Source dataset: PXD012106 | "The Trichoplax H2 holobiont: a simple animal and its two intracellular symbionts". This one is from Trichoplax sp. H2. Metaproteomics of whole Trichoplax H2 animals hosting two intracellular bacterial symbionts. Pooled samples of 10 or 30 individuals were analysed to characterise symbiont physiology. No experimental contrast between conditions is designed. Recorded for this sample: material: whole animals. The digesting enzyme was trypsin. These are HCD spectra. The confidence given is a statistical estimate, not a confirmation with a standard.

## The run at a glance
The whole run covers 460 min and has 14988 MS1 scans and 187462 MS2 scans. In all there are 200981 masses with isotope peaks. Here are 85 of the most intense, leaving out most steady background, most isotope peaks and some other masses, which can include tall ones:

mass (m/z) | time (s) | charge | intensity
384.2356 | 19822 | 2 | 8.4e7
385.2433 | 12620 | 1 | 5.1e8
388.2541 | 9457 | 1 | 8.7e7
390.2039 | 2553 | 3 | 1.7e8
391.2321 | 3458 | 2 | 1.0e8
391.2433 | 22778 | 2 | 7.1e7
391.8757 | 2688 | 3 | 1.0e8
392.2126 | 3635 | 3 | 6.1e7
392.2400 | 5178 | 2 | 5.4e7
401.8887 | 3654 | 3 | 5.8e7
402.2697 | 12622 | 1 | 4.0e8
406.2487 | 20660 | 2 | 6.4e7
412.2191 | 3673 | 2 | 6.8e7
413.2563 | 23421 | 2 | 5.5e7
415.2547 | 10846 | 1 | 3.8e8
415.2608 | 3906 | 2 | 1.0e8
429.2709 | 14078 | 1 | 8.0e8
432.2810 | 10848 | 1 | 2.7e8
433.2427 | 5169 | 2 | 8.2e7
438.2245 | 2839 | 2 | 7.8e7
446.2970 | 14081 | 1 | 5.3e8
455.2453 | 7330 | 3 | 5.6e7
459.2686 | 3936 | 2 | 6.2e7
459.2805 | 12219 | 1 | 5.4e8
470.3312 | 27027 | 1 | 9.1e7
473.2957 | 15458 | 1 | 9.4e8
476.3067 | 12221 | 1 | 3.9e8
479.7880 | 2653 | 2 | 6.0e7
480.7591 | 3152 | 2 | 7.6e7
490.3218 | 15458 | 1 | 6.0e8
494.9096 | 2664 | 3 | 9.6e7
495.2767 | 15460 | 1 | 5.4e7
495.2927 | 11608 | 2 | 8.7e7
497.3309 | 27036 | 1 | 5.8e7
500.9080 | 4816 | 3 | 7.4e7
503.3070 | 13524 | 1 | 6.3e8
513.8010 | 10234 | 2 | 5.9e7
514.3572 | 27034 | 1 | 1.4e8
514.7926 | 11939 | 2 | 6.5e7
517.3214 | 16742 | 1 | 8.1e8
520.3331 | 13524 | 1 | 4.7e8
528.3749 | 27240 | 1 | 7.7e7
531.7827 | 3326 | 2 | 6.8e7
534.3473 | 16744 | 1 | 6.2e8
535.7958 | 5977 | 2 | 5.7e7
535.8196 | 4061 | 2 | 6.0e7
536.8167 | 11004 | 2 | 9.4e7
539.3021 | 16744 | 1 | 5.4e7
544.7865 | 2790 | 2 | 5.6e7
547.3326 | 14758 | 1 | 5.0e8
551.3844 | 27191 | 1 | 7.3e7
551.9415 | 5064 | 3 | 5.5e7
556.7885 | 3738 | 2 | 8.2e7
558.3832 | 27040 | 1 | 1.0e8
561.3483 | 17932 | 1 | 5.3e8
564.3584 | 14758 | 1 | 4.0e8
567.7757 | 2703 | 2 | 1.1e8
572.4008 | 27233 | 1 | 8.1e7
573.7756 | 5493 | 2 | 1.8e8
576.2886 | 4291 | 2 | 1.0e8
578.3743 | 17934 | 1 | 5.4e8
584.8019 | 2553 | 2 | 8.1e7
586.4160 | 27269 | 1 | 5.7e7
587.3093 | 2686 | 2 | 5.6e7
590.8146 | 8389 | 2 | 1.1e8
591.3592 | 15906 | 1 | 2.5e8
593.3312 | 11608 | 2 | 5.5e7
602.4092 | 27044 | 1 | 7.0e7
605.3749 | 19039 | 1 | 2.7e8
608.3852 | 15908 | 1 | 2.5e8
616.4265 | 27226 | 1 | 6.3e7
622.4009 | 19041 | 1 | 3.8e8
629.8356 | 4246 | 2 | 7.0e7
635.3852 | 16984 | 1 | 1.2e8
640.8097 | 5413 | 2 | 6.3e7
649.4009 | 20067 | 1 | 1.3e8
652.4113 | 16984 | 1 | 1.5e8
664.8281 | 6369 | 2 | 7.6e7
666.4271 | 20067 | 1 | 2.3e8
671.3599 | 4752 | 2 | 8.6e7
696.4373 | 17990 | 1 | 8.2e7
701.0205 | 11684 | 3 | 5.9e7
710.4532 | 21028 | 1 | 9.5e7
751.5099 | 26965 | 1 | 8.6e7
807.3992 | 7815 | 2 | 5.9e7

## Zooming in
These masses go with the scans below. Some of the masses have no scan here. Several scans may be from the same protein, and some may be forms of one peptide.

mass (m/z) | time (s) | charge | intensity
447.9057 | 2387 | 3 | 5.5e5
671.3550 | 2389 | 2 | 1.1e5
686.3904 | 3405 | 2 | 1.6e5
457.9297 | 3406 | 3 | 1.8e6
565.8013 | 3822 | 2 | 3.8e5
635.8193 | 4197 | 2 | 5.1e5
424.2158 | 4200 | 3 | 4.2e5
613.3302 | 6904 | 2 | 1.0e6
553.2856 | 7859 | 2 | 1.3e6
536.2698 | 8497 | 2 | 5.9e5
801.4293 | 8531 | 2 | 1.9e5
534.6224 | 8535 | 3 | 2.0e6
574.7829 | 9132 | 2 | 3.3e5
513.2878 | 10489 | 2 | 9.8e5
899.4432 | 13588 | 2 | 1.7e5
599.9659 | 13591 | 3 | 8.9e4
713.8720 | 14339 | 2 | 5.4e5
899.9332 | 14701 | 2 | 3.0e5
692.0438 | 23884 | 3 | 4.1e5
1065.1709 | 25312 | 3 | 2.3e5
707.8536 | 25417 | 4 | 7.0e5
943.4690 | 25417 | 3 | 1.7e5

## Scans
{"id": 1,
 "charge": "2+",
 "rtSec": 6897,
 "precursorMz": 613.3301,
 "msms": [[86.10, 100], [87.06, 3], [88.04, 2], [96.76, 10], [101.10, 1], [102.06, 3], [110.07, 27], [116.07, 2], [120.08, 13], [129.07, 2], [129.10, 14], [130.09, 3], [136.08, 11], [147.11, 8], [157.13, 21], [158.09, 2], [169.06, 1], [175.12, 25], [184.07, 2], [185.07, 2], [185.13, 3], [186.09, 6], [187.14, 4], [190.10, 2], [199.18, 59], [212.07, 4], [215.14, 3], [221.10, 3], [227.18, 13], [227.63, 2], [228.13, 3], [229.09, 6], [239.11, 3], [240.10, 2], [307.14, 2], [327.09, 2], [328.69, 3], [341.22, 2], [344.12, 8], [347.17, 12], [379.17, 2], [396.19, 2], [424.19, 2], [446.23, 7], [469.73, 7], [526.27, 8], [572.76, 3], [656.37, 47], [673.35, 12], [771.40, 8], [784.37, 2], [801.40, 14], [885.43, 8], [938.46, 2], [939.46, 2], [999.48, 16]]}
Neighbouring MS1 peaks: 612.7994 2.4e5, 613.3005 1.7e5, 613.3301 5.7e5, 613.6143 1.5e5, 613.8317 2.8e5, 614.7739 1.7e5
Suggested sequence: IINNDPIVGDR
Probability correct: 99%
Interpreted peaks:
imm L/I	86.10
imm N	87.06
imm D	88.04
y1-17	158.09
y1	175.12
a2	199.18
b2	227.18
int(IN)	228.13
int(NN)	229.09
y6^2	328.69
b3	341.22
int(NND)	344.12
y3	347.17
y4	446.23
y6	656.37
y7	771.40
y8	885.43
y9	999.48
Looks chimeric with: ANTHQFGFFR, charge 2, m/z 612.80; its peaks: b2 186.09, b4 424.19, y4 526.27, y5 673.35, y6 801.40, y7 938.46

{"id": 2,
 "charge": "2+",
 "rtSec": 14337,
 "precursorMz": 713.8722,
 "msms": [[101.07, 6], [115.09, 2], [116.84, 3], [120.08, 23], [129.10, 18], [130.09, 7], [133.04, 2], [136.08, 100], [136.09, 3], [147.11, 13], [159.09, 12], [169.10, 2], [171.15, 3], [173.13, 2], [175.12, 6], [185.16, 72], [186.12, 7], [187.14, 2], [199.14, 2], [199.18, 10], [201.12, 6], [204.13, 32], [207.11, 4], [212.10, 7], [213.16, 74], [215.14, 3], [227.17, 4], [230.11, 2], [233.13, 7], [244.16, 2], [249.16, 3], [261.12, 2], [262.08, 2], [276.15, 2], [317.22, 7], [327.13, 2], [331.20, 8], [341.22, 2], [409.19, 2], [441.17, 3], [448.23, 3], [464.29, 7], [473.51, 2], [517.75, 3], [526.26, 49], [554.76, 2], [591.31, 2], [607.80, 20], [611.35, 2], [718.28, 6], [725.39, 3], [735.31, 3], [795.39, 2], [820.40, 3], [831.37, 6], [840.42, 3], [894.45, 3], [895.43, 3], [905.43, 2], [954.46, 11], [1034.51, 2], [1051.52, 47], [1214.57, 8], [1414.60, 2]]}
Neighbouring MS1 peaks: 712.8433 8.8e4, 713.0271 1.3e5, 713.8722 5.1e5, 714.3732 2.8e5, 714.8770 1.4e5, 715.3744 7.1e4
Suggested sequence: VLYPNDNFFIGK
Probability correct: 99%
Interpreted peaks:
imm F	120.08
y1-18	129.10
y1-17	130.09
imm Y	136.08
y1	147.11
a2	185.16
y2-18	186.12
y2	204.13
int(PN)	212.10
b2	213.16
int(YP-28)	233.13
int(YP)	261.12
y3	317.22
int(PND)	327.13
int(PNDN)	441.17
y4	464.29
y9-17^2	517.75
y9^2	526.26
y10^2	607.80
y5	611.35
y6	725.39
int(PNDNFF)	735.31
y7	840.42
y8	954.46
y9-17	1034.51
y9	1051.52
y10	1214.57

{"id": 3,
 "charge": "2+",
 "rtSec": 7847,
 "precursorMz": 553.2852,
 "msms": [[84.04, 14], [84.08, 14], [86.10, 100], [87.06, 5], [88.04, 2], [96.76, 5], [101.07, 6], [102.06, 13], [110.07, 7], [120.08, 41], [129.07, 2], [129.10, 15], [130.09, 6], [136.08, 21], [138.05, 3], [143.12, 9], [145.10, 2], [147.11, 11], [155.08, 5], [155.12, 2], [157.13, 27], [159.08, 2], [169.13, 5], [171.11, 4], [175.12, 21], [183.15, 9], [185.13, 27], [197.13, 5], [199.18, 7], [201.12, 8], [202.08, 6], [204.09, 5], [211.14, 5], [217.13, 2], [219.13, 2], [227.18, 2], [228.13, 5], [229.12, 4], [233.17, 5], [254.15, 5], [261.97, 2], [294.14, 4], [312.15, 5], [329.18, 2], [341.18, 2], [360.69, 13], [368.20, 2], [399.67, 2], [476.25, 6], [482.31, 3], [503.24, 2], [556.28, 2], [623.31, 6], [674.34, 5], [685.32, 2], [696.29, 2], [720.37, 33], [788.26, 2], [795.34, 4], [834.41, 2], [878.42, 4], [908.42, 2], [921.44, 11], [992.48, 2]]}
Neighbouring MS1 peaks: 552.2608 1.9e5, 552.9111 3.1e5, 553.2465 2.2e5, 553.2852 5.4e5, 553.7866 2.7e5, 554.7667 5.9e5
Suggested sequence: IASNPFSVDR
Probability correct: 99%
Interpreted peaks:
imm L/I	86.10
imm N	87.06
imm D	88.04
imm F	120.08
a2	157.13
int(AS)	159.08
y1	175.12
b2	185.13
int(SN)	202.08
b3-18	254.15
y6^2	360.69
b4-18	368.20
y4	476.25
y5	623.31
y6	720.37
y7	834.41
y8	921.44
y9	992.48

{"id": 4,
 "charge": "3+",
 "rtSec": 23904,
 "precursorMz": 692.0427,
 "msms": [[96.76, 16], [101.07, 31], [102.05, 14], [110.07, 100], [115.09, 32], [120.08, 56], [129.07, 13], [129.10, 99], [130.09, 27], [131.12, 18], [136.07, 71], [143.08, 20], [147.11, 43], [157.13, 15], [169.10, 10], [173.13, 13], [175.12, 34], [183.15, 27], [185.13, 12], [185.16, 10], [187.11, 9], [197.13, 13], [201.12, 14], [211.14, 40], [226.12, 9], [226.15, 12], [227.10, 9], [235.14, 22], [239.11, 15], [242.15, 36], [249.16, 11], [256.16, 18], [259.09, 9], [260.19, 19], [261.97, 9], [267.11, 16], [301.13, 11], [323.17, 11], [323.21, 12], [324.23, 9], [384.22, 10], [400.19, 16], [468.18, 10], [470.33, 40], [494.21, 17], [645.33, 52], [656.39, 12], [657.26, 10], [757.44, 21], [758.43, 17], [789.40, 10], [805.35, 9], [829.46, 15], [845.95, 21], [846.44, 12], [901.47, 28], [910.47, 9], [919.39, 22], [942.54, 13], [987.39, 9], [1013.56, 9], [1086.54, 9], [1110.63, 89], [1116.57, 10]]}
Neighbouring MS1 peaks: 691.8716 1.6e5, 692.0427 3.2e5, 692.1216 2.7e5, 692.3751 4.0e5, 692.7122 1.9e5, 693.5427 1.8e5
Suggested sequence: AAIQLNDTHPALAIPELMR
Probability correct: 99%
Interpreted peaks:
imm Q	101.07
imm E	102.05
imm H	110.07
a2	115.09
b2	143.08
y1	175.12
b3	256.16
y5^2	323.17
b4	384.22
int(NDTH)	468.18
y5	645.33
y6	758.43
y14^2	789.40
y7	829.46
y15^2	845.95
y16-17^2	901.47
y8	942.54
y9	1013.56
y10	1110.63

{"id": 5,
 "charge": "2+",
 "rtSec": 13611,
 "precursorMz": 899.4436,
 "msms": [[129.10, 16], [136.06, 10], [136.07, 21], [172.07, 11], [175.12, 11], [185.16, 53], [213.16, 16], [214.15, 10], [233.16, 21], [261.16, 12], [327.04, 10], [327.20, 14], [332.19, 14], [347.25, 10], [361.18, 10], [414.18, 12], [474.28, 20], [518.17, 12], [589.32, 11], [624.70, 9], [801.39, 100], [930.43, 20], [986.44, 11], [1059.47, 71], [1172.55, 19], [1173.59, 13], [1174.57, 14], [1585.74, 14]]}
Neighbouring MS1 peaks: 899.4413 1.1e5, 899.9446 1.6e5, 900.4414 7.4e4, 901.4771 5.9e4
Suggested sequence: IVNGNQIEEPDDWLR
Probability correct: 99%
Interpreted peaks:
int(NG)	172.07
y1	175.12
a2	185.16
b2	213.16
b3	327.20
int(NGNQ)	414.18
y3	474.28
y4	589.32
y6	801.39
y7	930.43
y8	1059.47
y9	1172.55
y13	1585.74

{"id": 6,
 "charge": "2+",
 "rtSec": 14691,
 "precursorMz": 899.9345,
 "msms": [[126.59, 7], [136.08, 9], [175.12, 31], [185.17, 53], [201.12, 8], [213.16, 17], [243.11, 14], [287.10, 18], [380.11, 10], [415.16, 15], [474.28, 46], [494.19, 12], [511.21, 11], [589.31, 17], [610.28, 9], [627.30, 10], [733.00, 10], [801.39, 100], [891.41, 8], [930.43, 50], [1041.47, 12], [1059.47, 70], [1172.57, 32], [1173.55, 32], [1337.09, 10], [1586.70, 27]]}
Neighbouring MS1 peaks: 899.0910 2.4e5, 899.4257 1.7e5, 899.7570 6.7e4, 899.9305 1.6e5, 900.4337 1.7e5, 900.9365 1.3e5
Relative to scan 5, the neutral mass is about 0.98 Da heavier. Recurring here: that scan's b2, y1, y3, y4, y6, y7, y8 and y9. Shifted by that mass: scan 5's y13 to 1586.70.
Suggested sequence: IVN(deam)GNQIEEPDDWLR
Probability correct: 80%
Other candidates: IVNGN(deam)QIEEPDDWLR, 5%
Interpreted peaks for the leading candidate:
y1	175.12
a2	185.17
b2	213.16
int(NQ)	243.11
int(N(deam)GN)	287.10
int(N(deam)GNQ)	415.16
y3	474.28
y4	589.31
b6-17	610.28
b6	627.30
y6	801.39
p-17^2	891.41
y7	930.43
y8-18	1041.47
y8	1059.47
y9	1172.57
y13	1586.70

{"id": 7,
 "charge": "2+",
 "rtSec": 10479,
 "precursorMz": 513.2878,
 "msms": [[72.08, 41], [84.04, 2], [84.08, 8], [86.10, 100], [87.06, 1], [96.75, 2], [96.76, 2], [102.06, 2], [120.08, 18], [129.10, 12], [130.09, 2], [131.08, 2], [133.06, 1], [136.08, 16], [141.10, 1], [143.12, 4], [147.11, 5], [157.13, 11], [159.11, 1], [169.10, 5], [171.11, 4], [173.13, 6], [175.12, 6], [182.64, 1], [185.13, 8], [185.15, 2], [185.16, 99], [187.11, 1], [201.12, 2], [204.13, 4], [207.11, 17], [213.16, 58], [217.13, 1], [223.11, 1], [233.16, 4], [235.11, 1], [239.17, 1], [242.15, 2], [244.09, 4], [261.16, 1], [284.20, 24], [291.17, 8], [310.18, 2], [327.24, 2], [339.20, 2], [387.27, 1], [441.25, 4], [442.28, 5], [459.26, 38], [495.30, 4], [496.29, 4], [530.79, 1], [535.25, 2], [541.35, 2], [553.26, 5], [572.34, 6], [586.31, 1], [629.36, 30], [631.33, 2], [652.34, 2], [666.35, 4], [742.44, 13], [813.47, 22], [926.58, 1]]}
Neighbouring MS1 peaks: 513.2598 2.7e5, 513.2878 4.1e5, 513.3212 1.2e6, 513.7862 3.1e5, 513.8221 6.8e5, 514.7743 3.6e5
Suggested sequence: IVFLENYK
Probability correct: 95%
Interpreted peaks:
imm V	72.08
imm E-18	84.04
imm K-17	84.08
imm L/I	86.10
imm N	87.06
imm E	102.06
imm F	120.08
y1-18	129.10
y1-17	130.09
imm Y	136.08
y1	147.11
a2	185.16
b2	213.16
int(FL-28)	233.16
int(EN)	244.09
int(FL)	261.16
y2	310.18
y4-18	535.25
y4	553.26
y5	666.35
Looks chimeric with: VLALGLPASGK, charge 2, m/z 513.32; its peaks: y2 204.13, b3 284.20, y3 291.17, y5 459.26, y6 572.34, y7 629.36, y8 742.44

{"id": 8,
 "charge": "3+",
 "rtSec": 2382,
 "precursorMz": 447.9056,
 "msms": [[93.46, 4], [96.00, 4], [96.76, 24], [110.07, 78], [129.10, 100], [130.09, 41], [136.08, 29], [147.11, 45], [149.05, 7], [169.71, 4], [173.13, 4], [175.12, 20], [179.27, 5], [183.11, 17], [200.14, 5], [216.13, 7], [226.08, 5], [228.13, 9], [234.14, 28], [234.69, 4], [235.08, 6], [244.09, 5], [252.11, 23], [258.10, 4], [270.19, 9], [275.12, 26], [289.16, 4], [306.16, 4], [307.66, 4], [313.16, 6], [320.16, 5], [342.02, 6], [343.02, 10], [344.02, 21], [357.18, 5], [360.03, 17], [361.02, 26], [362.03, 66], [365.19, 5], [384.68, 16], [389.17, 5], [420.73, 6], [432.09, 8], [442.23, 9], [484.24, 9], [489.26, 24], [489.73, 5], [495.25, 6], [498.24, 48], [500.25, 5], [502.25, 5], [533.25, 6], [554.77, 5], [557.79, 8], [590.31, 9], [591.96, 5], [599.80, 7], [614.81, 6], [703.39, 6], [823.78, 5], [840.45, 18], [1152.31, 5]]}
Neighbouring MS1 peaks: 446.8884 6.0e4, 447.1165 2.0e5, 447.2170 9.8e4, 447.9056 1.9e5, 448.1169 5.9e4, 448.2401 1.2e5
Suggested sequence: INHHHLENISK
Probability correct: 99%
Interpreted peaks:
imm H	110.07
y1-18	129.10
y1-17	130.09
y1	147.11
a2	200.14
y2-18	216.13
int(EN-18)	226.08
b2	228.13
y2	234.14
int(EN)	244.09
int(NH)	252.11
int(HH)	275.12
b5^2	320.16
int(LEN)	357.18
b3	365.19
int(NHH)	389.17
y7^2	420.73
p-17^3	442.23
b4-18	484.24
y8^2	489.26
b8-17^2	489.73
b8^2	498.24
b4	502.25
y9^2	557.79
y5	590.31
y10^2	614.81
y6	703.39
y7	840.45

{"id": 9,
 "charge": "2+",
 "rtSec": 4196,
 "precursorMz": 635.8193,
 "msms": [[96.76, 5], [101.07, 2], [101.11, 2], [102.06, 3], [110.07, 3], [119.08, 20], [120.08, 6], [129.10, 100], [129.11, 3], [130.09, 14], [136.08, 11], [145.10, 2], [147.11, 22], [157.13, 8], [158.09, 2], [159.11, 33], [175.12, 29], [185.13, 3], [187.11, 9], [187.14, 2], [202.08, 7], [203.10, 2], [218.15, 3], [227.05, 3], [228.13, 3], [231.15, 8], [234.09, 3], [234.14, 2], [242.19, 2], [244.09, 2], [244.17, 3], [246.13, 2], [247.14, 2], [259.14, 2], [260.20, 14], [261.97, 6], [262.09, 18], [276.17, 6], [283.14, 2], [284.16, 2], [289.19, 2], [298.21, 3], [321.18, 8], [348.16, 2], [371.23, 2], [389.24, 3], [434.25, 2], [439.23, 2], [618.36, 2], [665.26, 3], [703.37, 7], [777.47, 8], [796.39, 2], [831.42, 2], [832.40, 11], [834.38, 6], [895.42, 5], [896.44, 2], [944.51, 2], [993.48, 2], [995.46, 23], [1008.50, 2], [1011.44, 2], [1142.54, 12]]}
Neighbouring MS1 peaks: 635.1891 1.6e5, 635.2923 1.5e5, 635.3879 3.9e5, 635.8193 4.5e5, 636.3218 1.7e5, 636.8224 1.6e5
Suggested sequence: KFYEANEELK
Probability correct: 99%
Interpreted peaks:
a1	101.11
imm E	102.06
imm F	120.08
y1-18	129.10
y1-17	130.09
imm Y	136.08
y1	147.11
y2-18	242.19
b2-17	259.14
y2	260.20
b2	276.17
y3-18	371.23
y3	389.24
b3	439.23
y7	832.40
y8	995.46
b8	1011.44
y9	1142.54

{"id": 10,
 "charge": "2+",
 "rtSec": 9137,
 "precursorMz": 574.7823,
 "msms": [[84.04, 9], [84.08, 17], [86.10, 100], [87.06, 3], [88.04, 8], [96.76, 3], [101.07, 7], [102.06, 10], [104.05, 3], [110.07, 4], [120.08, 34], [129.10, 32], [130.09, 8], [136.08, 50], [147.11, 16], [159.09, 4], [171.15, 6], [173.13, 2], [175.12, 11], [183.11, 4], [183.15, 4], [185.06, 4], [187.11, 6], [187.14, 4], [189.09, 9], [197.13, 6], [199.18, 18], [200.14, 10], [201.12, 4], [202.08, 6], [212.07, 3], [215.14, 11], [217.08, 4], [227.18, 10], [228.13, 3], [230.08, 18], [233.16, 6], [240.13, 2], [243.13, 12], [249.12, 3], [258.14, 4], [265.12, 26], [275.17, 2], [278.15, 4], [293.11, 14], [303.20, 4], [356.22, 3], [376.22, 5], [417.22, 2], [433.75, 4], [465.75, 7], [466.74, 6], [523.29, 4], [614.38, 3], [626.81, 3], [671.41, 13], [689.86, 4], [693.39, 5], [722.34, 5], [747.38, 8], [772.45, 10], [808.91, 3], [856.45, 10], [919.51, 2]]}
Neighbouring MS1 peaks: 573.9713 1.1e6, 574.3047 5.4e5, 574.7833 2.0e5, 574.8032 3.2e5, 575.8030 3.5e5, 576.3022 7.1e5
Suggested sequence: YEYGIFTQK
Probability correct: 99%
Interpreted peaks:
imm E-18	84.04
imm K-17	84.08
imm L/I	86.10
imm Q	101.07
imm E	102.06
imm F	120.08
y1-18	129.10
y1-17	130.09
imm Y	136.08
y1	147.11
int(FT)	249.12
y2-17	258.14
a2	265.12
y2	275.17
b2	293.11
y3	376.22
y4	523.29
y6	693.39
y7	856.45

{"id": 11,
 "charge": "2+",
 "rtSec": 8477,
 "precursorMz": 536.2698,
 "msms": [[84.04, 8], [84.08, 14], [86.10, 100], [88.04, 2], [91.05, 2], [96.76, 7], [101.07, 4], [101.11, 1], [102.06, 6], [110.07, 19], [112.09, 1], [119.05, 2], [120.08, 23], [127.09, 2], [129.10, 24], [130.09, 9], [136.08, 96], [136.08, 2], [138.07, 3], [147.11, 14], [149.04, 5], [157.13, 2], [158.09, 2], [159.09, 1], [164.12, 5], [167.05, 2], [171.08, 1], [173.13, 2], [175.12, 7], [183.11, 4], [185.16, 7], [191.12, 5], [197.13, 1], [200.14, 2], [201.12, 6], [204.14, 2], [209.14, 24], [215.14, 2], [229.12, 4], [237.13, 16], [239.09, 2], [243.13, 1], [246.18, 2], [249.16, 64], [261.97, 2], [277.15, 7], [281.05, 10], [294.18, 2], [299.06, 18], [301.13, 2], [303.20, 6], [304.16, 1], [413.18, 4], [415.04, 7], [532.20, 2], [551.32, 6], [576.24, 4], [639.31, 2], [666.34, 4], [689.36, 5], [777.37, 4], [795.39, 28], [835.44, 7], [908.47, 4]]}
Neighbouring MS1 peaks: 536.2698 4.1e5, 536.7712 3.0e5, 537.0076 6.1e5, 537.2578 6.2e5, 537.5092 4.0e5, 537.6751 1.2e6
Suggested sequence: YIEDTFGVK
Probability correct: 99%
Interpreted peaks:
imm E-18	84.04
imm K-17	84.08
imm L/I	86.10
imm D	88.04
imm K	101.11
imm E	102.06
imm F	120.08
y1-18	129.10
y1-17	130.09
imm Y	136.08
y1	147.11
int(IE-28)	215.14
int(IE)	243.13
y2	246.18
a2	249.16
b2	277.15
y3	303.20
int(FGV)	304.16
y5	551.32
y6	666.34
y7-18	777.37
y7	795.39
y8	908.47

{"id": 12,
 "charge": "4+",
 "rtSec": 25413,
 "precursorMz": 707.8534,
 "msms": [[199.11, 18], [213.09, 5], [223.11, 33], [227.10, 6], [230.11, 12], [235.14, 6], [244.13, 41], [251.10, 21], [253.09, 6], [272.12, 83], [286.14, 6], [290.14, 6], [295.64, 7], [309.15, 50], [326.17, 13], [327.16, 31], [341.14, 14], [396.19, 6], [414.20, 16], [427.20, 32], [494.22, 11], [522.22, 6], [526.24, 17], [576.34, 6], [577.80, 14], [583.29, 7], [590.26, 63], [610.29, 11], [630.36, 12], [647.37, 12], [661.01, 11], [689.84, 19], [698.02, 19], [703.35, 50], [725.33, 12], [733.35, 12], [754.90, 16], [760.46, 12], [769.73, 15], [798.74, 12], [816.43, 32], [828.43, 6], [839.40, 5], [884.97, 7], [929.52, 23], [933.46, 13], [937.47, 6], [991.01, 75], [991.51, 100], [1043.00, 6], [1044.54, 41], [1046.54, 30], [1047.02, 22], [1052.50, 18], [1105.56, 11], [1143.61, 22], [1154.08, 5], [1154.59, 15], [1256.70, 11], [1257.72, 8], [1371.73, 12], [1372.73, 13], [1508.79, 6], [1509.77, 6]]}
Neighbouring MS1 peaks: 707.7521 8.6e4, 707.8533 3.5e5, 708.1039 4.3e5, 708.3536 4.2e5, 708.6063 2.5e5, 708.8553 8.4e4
Suggested sequence: DGVYSPTQPDLFHDLVDILLYHDR
Probability correct: 99%
Interpreted peaks:
int(PT)	199.11
int(PD)	213.09
int(YS-28)	223.11
int(TQ)	230.11
a3	244.13
int(YS)	251.10
int(HD)	253.09
b3	272.12
int(SPT)	286.14
y2	290.14
y4^2	295.64
int(PTQ-18)	309.15
int(PDL)	326.17
int(PTQ)	327.16
int(QPD)	341.14
int(SPTQ)	414.20
y3	427.20
b5	522.22
y4	590.26
int(PDLFH)	610.29
y16^3	661.01
y5	703.35
int(PDLFHD)	725.33
y12^2	754.90
y19^3	769.73
y20^3	798.74
y6	816.43
y13^2	828.43
y14^2	884.97
y7	929.52
y16^2	991.01
y16^2 iso1	991.51
y8	1044.54
y18^2	1105.56
y9	1143.61
y19^2	1154.08
y10	1256.70
y11	1371.73
y11 iso1	1372.73
y12	1508.79

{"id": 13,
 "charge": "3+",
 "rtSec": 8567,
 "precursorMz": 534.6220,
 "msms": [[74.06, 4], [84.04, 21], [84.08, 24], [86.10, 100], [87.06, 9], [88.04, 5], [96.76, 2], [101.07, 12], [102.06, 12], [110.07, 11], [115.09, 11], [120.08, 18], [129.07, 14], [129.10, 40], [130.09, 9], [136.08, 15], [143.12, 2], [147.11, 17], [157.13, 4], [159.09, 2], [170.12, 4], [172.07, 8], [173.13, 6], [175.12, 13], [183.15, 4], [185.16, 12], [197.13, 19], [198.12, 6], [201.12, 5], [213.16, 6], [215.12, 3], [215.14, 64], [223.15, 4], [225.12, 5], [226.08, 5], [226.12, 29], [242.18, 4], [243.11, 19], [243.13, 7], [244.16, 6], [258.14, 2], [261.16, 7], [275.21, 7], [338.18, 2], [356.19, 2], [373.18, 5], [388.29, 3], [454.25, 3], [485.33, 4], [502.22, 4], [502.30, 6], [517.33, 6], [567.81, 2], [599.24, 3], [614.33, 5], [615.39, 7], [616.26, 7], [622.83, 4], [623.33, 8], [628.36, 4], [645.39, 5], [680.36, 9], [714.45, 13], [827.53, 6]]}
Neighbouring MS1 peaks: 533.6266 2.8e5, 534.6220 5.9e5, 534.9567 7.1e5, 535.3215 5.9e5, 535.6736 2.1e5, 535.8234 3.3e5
Suggested sequence: EIPQFENVQEIKK
Probability correct: 95%
Interpreted peaks:
y1^2	74.06
imm E-18	84.04
imm K-17	84.08
imm L/I	86.10
imm N	87.06
imm Q	101.07
a1	102.06
imm F	120.08
y1-18	129.10
y1-17	130.09
y1	147.11
int(PQ-28)	198.12
a2	215.14
b2-18	225.12
int(PQ)	226.12
int(IK)	242.18
b2	243.13
y2	275.21
int(PQF)	373.18
y3	388.29
int(PQFE)	502.22
y4	517.33
y9^2	567.81
y10-18^2	622.83
y10-17^2	623.33
y5-17	628.36
y5	645.39
y11^2	680.36
Looks chimeric with: NGAIVLLQGGK, charge 2, m/z 535.32; its peaks: b2 172.07, b3 243.11, y3 261.16, b4 356.19, y5 502.30, y7 714.45, y8 827.53

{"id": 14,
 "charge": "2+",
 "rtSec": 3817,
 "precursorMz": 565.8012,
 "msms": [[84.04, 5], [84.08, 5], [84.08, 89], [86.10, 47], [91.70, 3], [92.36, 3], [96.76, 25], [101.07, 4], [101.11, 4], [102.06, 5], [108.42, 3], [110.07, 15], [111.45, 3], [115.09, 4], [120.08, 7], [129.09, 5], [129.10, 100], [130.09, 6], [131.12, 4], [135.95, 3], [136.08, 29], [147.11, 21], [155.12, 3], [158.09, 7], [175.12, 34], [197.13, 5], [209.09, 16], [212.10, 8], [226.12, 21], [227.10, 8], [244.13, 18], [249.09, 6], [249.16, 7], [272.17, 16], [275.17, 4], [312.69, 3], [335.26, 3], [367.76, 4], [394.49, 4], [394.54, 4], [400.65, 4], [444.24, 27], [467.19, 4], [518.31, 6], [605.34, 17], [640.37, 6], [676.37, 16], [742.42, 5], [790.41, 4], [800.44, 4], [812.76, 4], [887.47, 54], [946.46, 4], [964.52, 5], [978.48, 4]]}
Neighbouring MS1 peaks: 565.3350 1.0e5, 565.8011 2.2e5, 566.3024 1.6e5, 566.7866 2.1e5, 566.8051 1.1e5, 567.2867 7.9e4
Suggested sequence: KDPNASFVPR
Probability correct: 99%
Interpreted peaks:
imm K-17	84.08
a1	101.11
imm F	120.08
y1-17	158.09
y1	175.12
b2-18	226.12
b2-17	227.10
b2	244.13
y2	272.17
y8^2	444.24
y4	518.31
y5	605.34
y6	676.37
y7	790.41
y8	887.47

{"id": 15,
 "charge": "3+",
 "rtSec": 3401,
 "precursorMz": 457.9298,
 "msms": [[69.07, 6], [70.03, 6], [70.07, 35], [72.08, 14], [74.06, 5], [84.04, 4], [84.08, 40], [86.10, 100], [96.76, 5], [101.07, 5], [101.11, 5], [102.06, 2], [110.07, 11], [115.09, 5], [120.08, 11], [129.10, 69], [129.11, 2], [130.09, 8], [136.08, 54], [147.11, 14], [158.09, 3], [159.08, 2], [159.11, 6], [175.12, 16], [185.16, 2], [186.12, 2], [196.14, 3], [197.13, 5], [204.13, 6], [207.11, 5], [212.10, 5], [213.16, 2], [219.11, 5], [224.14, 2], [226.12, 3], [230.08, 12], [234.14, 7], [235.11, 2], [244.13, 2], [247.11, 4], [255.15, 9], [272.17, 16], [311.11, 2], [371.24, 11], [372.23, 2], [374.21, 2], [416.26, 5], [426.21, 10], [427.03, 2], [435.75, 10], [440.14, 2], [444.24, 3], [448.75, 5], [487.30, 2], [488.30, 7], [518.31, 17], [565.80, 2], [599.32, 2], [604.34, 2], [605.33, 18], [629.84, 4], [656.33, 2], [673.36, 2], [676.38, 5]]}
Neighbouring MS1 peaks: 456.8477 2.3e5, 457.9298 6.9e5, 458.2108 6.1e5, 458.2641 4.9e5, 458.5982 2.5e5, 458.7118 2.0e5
Against scan 14, this peptide measures about 241.18 Da heavier. Shared peaks include scan 14's y1, y2, y4, y5, y6 and y8^2.
Suggested sequence: IKKDPNASFVPR
Probability correct: 99%
Interpreted peaks:
imm P	70.07
imm V	72.08
imm K-17	84.08
imm L/I	86.10
imm K	101.11
imm F	120.08
imm R	129.11
y1-17	158.09
int(AS)	159.08
y1	175.12
y3^2	186.12
int(VP)	197.13
int(SF-28)	207.11
int(PN)	212.10
int(SF)	235.11
int(KD)	244.13
y2-17	255.15
y2	272.17
y3	371.24
y8^2	444.24
y4	518.31
y10^2	565.80
y5	605.33
y11^2	629.84
y6	676.38

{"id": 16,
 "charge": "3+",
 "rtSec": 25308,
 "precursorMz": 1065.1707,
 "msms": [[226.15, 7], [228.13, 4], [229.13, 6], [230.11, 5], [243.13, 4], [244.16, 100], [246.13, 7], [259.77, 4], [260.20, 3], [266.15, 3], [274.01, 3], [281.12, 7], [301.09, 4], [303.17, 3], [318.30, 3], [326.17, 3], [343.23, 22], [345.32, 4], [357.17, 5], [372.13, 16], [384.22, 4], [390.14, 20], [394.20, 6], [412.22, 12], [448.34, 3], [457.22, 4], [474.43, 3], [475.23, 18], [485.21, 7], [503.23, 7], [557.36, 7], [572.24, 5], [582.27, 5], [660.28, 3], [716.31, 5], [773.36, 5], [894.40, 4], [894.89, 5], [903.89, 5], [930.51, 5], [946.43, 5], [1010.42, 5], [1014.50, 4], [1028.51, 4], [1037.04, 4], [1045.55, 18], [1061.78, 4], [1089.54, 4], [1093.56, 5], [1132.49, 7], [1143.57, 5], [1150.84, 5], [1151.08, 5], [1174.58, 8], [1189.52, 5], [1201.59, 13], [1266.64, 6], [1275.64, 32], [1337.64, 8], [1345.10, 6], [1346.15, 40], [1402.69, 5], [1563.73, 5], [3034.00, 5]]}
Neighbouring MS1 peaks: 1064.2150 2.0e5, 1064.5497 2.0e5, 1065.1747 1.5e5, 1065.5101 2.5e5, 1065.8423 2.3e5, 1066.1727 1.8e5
Suggested sequence: AGTC(cam)IC(cam)ETDDGRLLENITEDMLETIVPK
Probability correct: 90%
Interpreted peaks:
y2-18	226.15
int(NI)	228.13
b3	230.11
int(LE)	243.13
y2	244.16
y3	343.23
int(LEN)	357.17
b4-18	372.13
b4	390.14
a5	475.23
b5-18	485.21
b5	503.23
y5	557.36
b13-18^2	716.31
b16-18^2	894.40
b16-17^2	894.89
y8	930.51
y9	1045.55
y19^2	1093.56
b20^2	1132.49
y20^2	1151.08
y10	1174.58
y21^2	1201.59
y11	1275.64
y23-17^2	1337.64
y23^2	1346.15
y24^2	1402.69

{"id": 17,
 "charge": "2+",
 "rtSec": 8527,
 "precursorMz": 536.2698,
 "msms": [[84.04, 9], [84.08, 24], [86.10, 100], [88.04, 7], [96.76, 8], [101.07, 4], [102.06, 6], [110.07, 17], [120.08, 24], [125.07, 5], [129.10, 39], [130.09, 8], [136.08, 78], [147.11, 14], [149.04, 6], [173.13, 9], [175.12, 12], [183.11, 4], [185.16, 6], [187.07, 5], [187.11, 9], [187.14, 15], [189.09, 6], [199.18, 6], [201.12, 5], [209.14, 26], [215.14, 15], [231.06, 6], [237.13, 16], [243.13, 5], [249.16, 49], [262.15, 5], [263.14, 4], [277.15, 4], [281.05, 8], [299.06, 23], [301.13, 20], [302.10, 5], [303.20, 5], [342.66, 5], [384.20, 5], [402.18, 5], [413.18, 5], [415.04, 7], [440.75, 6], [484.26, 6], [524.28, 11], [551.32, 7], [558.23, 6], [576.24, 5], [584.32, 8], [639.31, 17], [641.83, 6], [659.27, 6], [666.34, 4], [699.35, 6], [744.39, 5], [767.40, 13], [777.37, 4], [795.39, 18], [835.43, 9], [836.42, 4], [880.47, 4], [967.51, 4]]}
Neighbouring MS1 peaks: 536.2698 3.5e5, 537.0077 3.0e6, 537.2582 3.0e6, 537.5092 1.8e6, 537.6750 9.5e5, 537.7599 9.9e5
Same precursor as scan 11. The peaks in common include that scan's b2, y1, y3, y5, y6 and y7.
Suggested sequence: YIEDTFGVK
Probability correct: 99%
Interpreted peaks:
imm E-18	84.04
imm K-17	84.08
imm L/I	86.10
imm D	88.04
imm E	102.06
imm F	120.08
y1-18	129.10
y1-17	130.09
imm Y	136.08
y1	147.11
a2	249.16
b2	277.15
y3	303.20
y5	551.32
y6	666.34
y7-18	777.37
y7	795.39
Looks chimeric with: YHTSSTADDVTSLKDYVSR, charge 4, m/z 537.01; its peaks: y1 175.12, y2 262.15, b2 301.13, b3 402.18, y4 524.28, b5 576.24, y5 639.31, y6 767.40, y8 967.51

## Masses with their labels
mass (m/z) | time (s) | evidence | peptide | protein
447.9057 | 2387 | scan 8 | INHHHLENISK | Alpha-1,4 glucan phosphorylase (B3S6D1)
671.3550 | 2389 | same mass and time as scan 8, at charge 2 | INHHHLENISK | Alpha-1,4 glucan phosphorylase (B3S6D1)
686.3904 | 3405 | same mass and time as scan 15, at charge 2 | IKKDPNASFVPR | Alpha-1,4 glucan phosphorylase (B3S6D1)
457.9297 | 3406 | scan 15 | IKKDPNASFVPR | Alpha-1,4 glucan phosphorylase (B3S6D1)
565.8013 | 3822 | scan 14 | KDPNASFVPR | Alpha-1,4 glucan phosphorylase (B3S6D1)
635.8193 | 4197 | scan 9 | KFYEANEELK | Alpha-1,4 glucan phosphorylase (B3S6D1)
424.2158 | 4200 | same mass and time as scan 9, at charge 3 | KFYEANEELK | Alpha-1,4 glucan phosphorylase (B3S6D1)
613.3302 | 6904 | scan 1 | IINNDPIVGDR | Alpha-1,4 glucan phosphorylase (B3S6D1)
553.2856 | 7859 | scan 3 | IASNPFSVDR | Alpha-1,4 glucan phosphorylase (B3S6D1)
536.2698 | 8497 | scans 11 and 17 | YIEDTFGVK | Alpha-1,4 glucan phosphorylase (B3S6D1)
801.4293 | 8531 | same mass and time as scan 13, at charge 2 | EIPQFENVQEIKK | Alpha-1,4 glucan phosphorylase (B3S6D1)
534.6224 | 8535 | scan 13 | EIPQFENVQEIKK | Alpha-1,4 glucan phosphorylase (B3S6D1)
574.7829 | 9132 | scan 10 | YEYGIFTQK | Alpha-1,4 glucan phosphorylase (B3S6D1)
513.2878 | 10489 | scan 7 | IVFLENYK | Alpha-1,4 glucan phosphorylase (B3S6D1)
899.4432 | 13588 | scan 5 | IVNGNQIEEPDDWLR | Alpha-1,4 glucan phosphorylase (B3S6D1)
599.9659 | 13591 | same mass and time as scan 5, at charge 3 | IVNGNQIEEPDDWLR | Alpha-1,4 glucan phosphorylase (B3S6D1)
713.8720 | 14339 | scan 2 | VLYPNDNFFIGK | Alpha-1,4 glucan phosphorylase (B3S6D1)
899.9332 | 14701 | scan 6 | IVN(deam)GNQIEEPDDWLR (uncertain) | Alpha-1,4 glucan phosphorylase (B3S6D1)
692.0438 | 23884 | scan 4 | AAIQLNDTHPALAIPELMR | Alpha-1,4 glucan phosphorylase (B3S6D1)
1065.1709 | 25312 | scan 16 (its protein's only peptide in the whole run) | AGTC(cam)IC(cam)ETDDGRLLENITEDMLETIVPK | G-patch domain-containing protein (B3RYJ9) (rests on one peptide)
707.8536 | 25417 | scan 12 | DGVYSPTQPDLFHDLVDILLYHDR | Alpha-1,4 glucan phosphorylase (B3S6D1)
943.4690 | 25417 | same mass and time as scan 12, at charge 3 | DGVYSPTQPDLFHDLVDILLYHDR | Alpha-1,4 glucan phosphorylase (B3S6D1)

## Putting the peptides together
- Scans 1, 2, 3, 4, 5, 6, 7, 8, 9, 10, 11, 12, 13, 14, 15 and 17: 14 peptides of Alpha-1,4 glucan phosphorylase (TRIADDRAFT_30133, B3S6D1, Trichoplax adhaerens). These scans cover residues 12-21, 29-41, 173-196, 290-301, 325-343, 398-408, 540-548, 582-593, 621-631, 634-641, 722-731 and 739-762 of its 827 residues.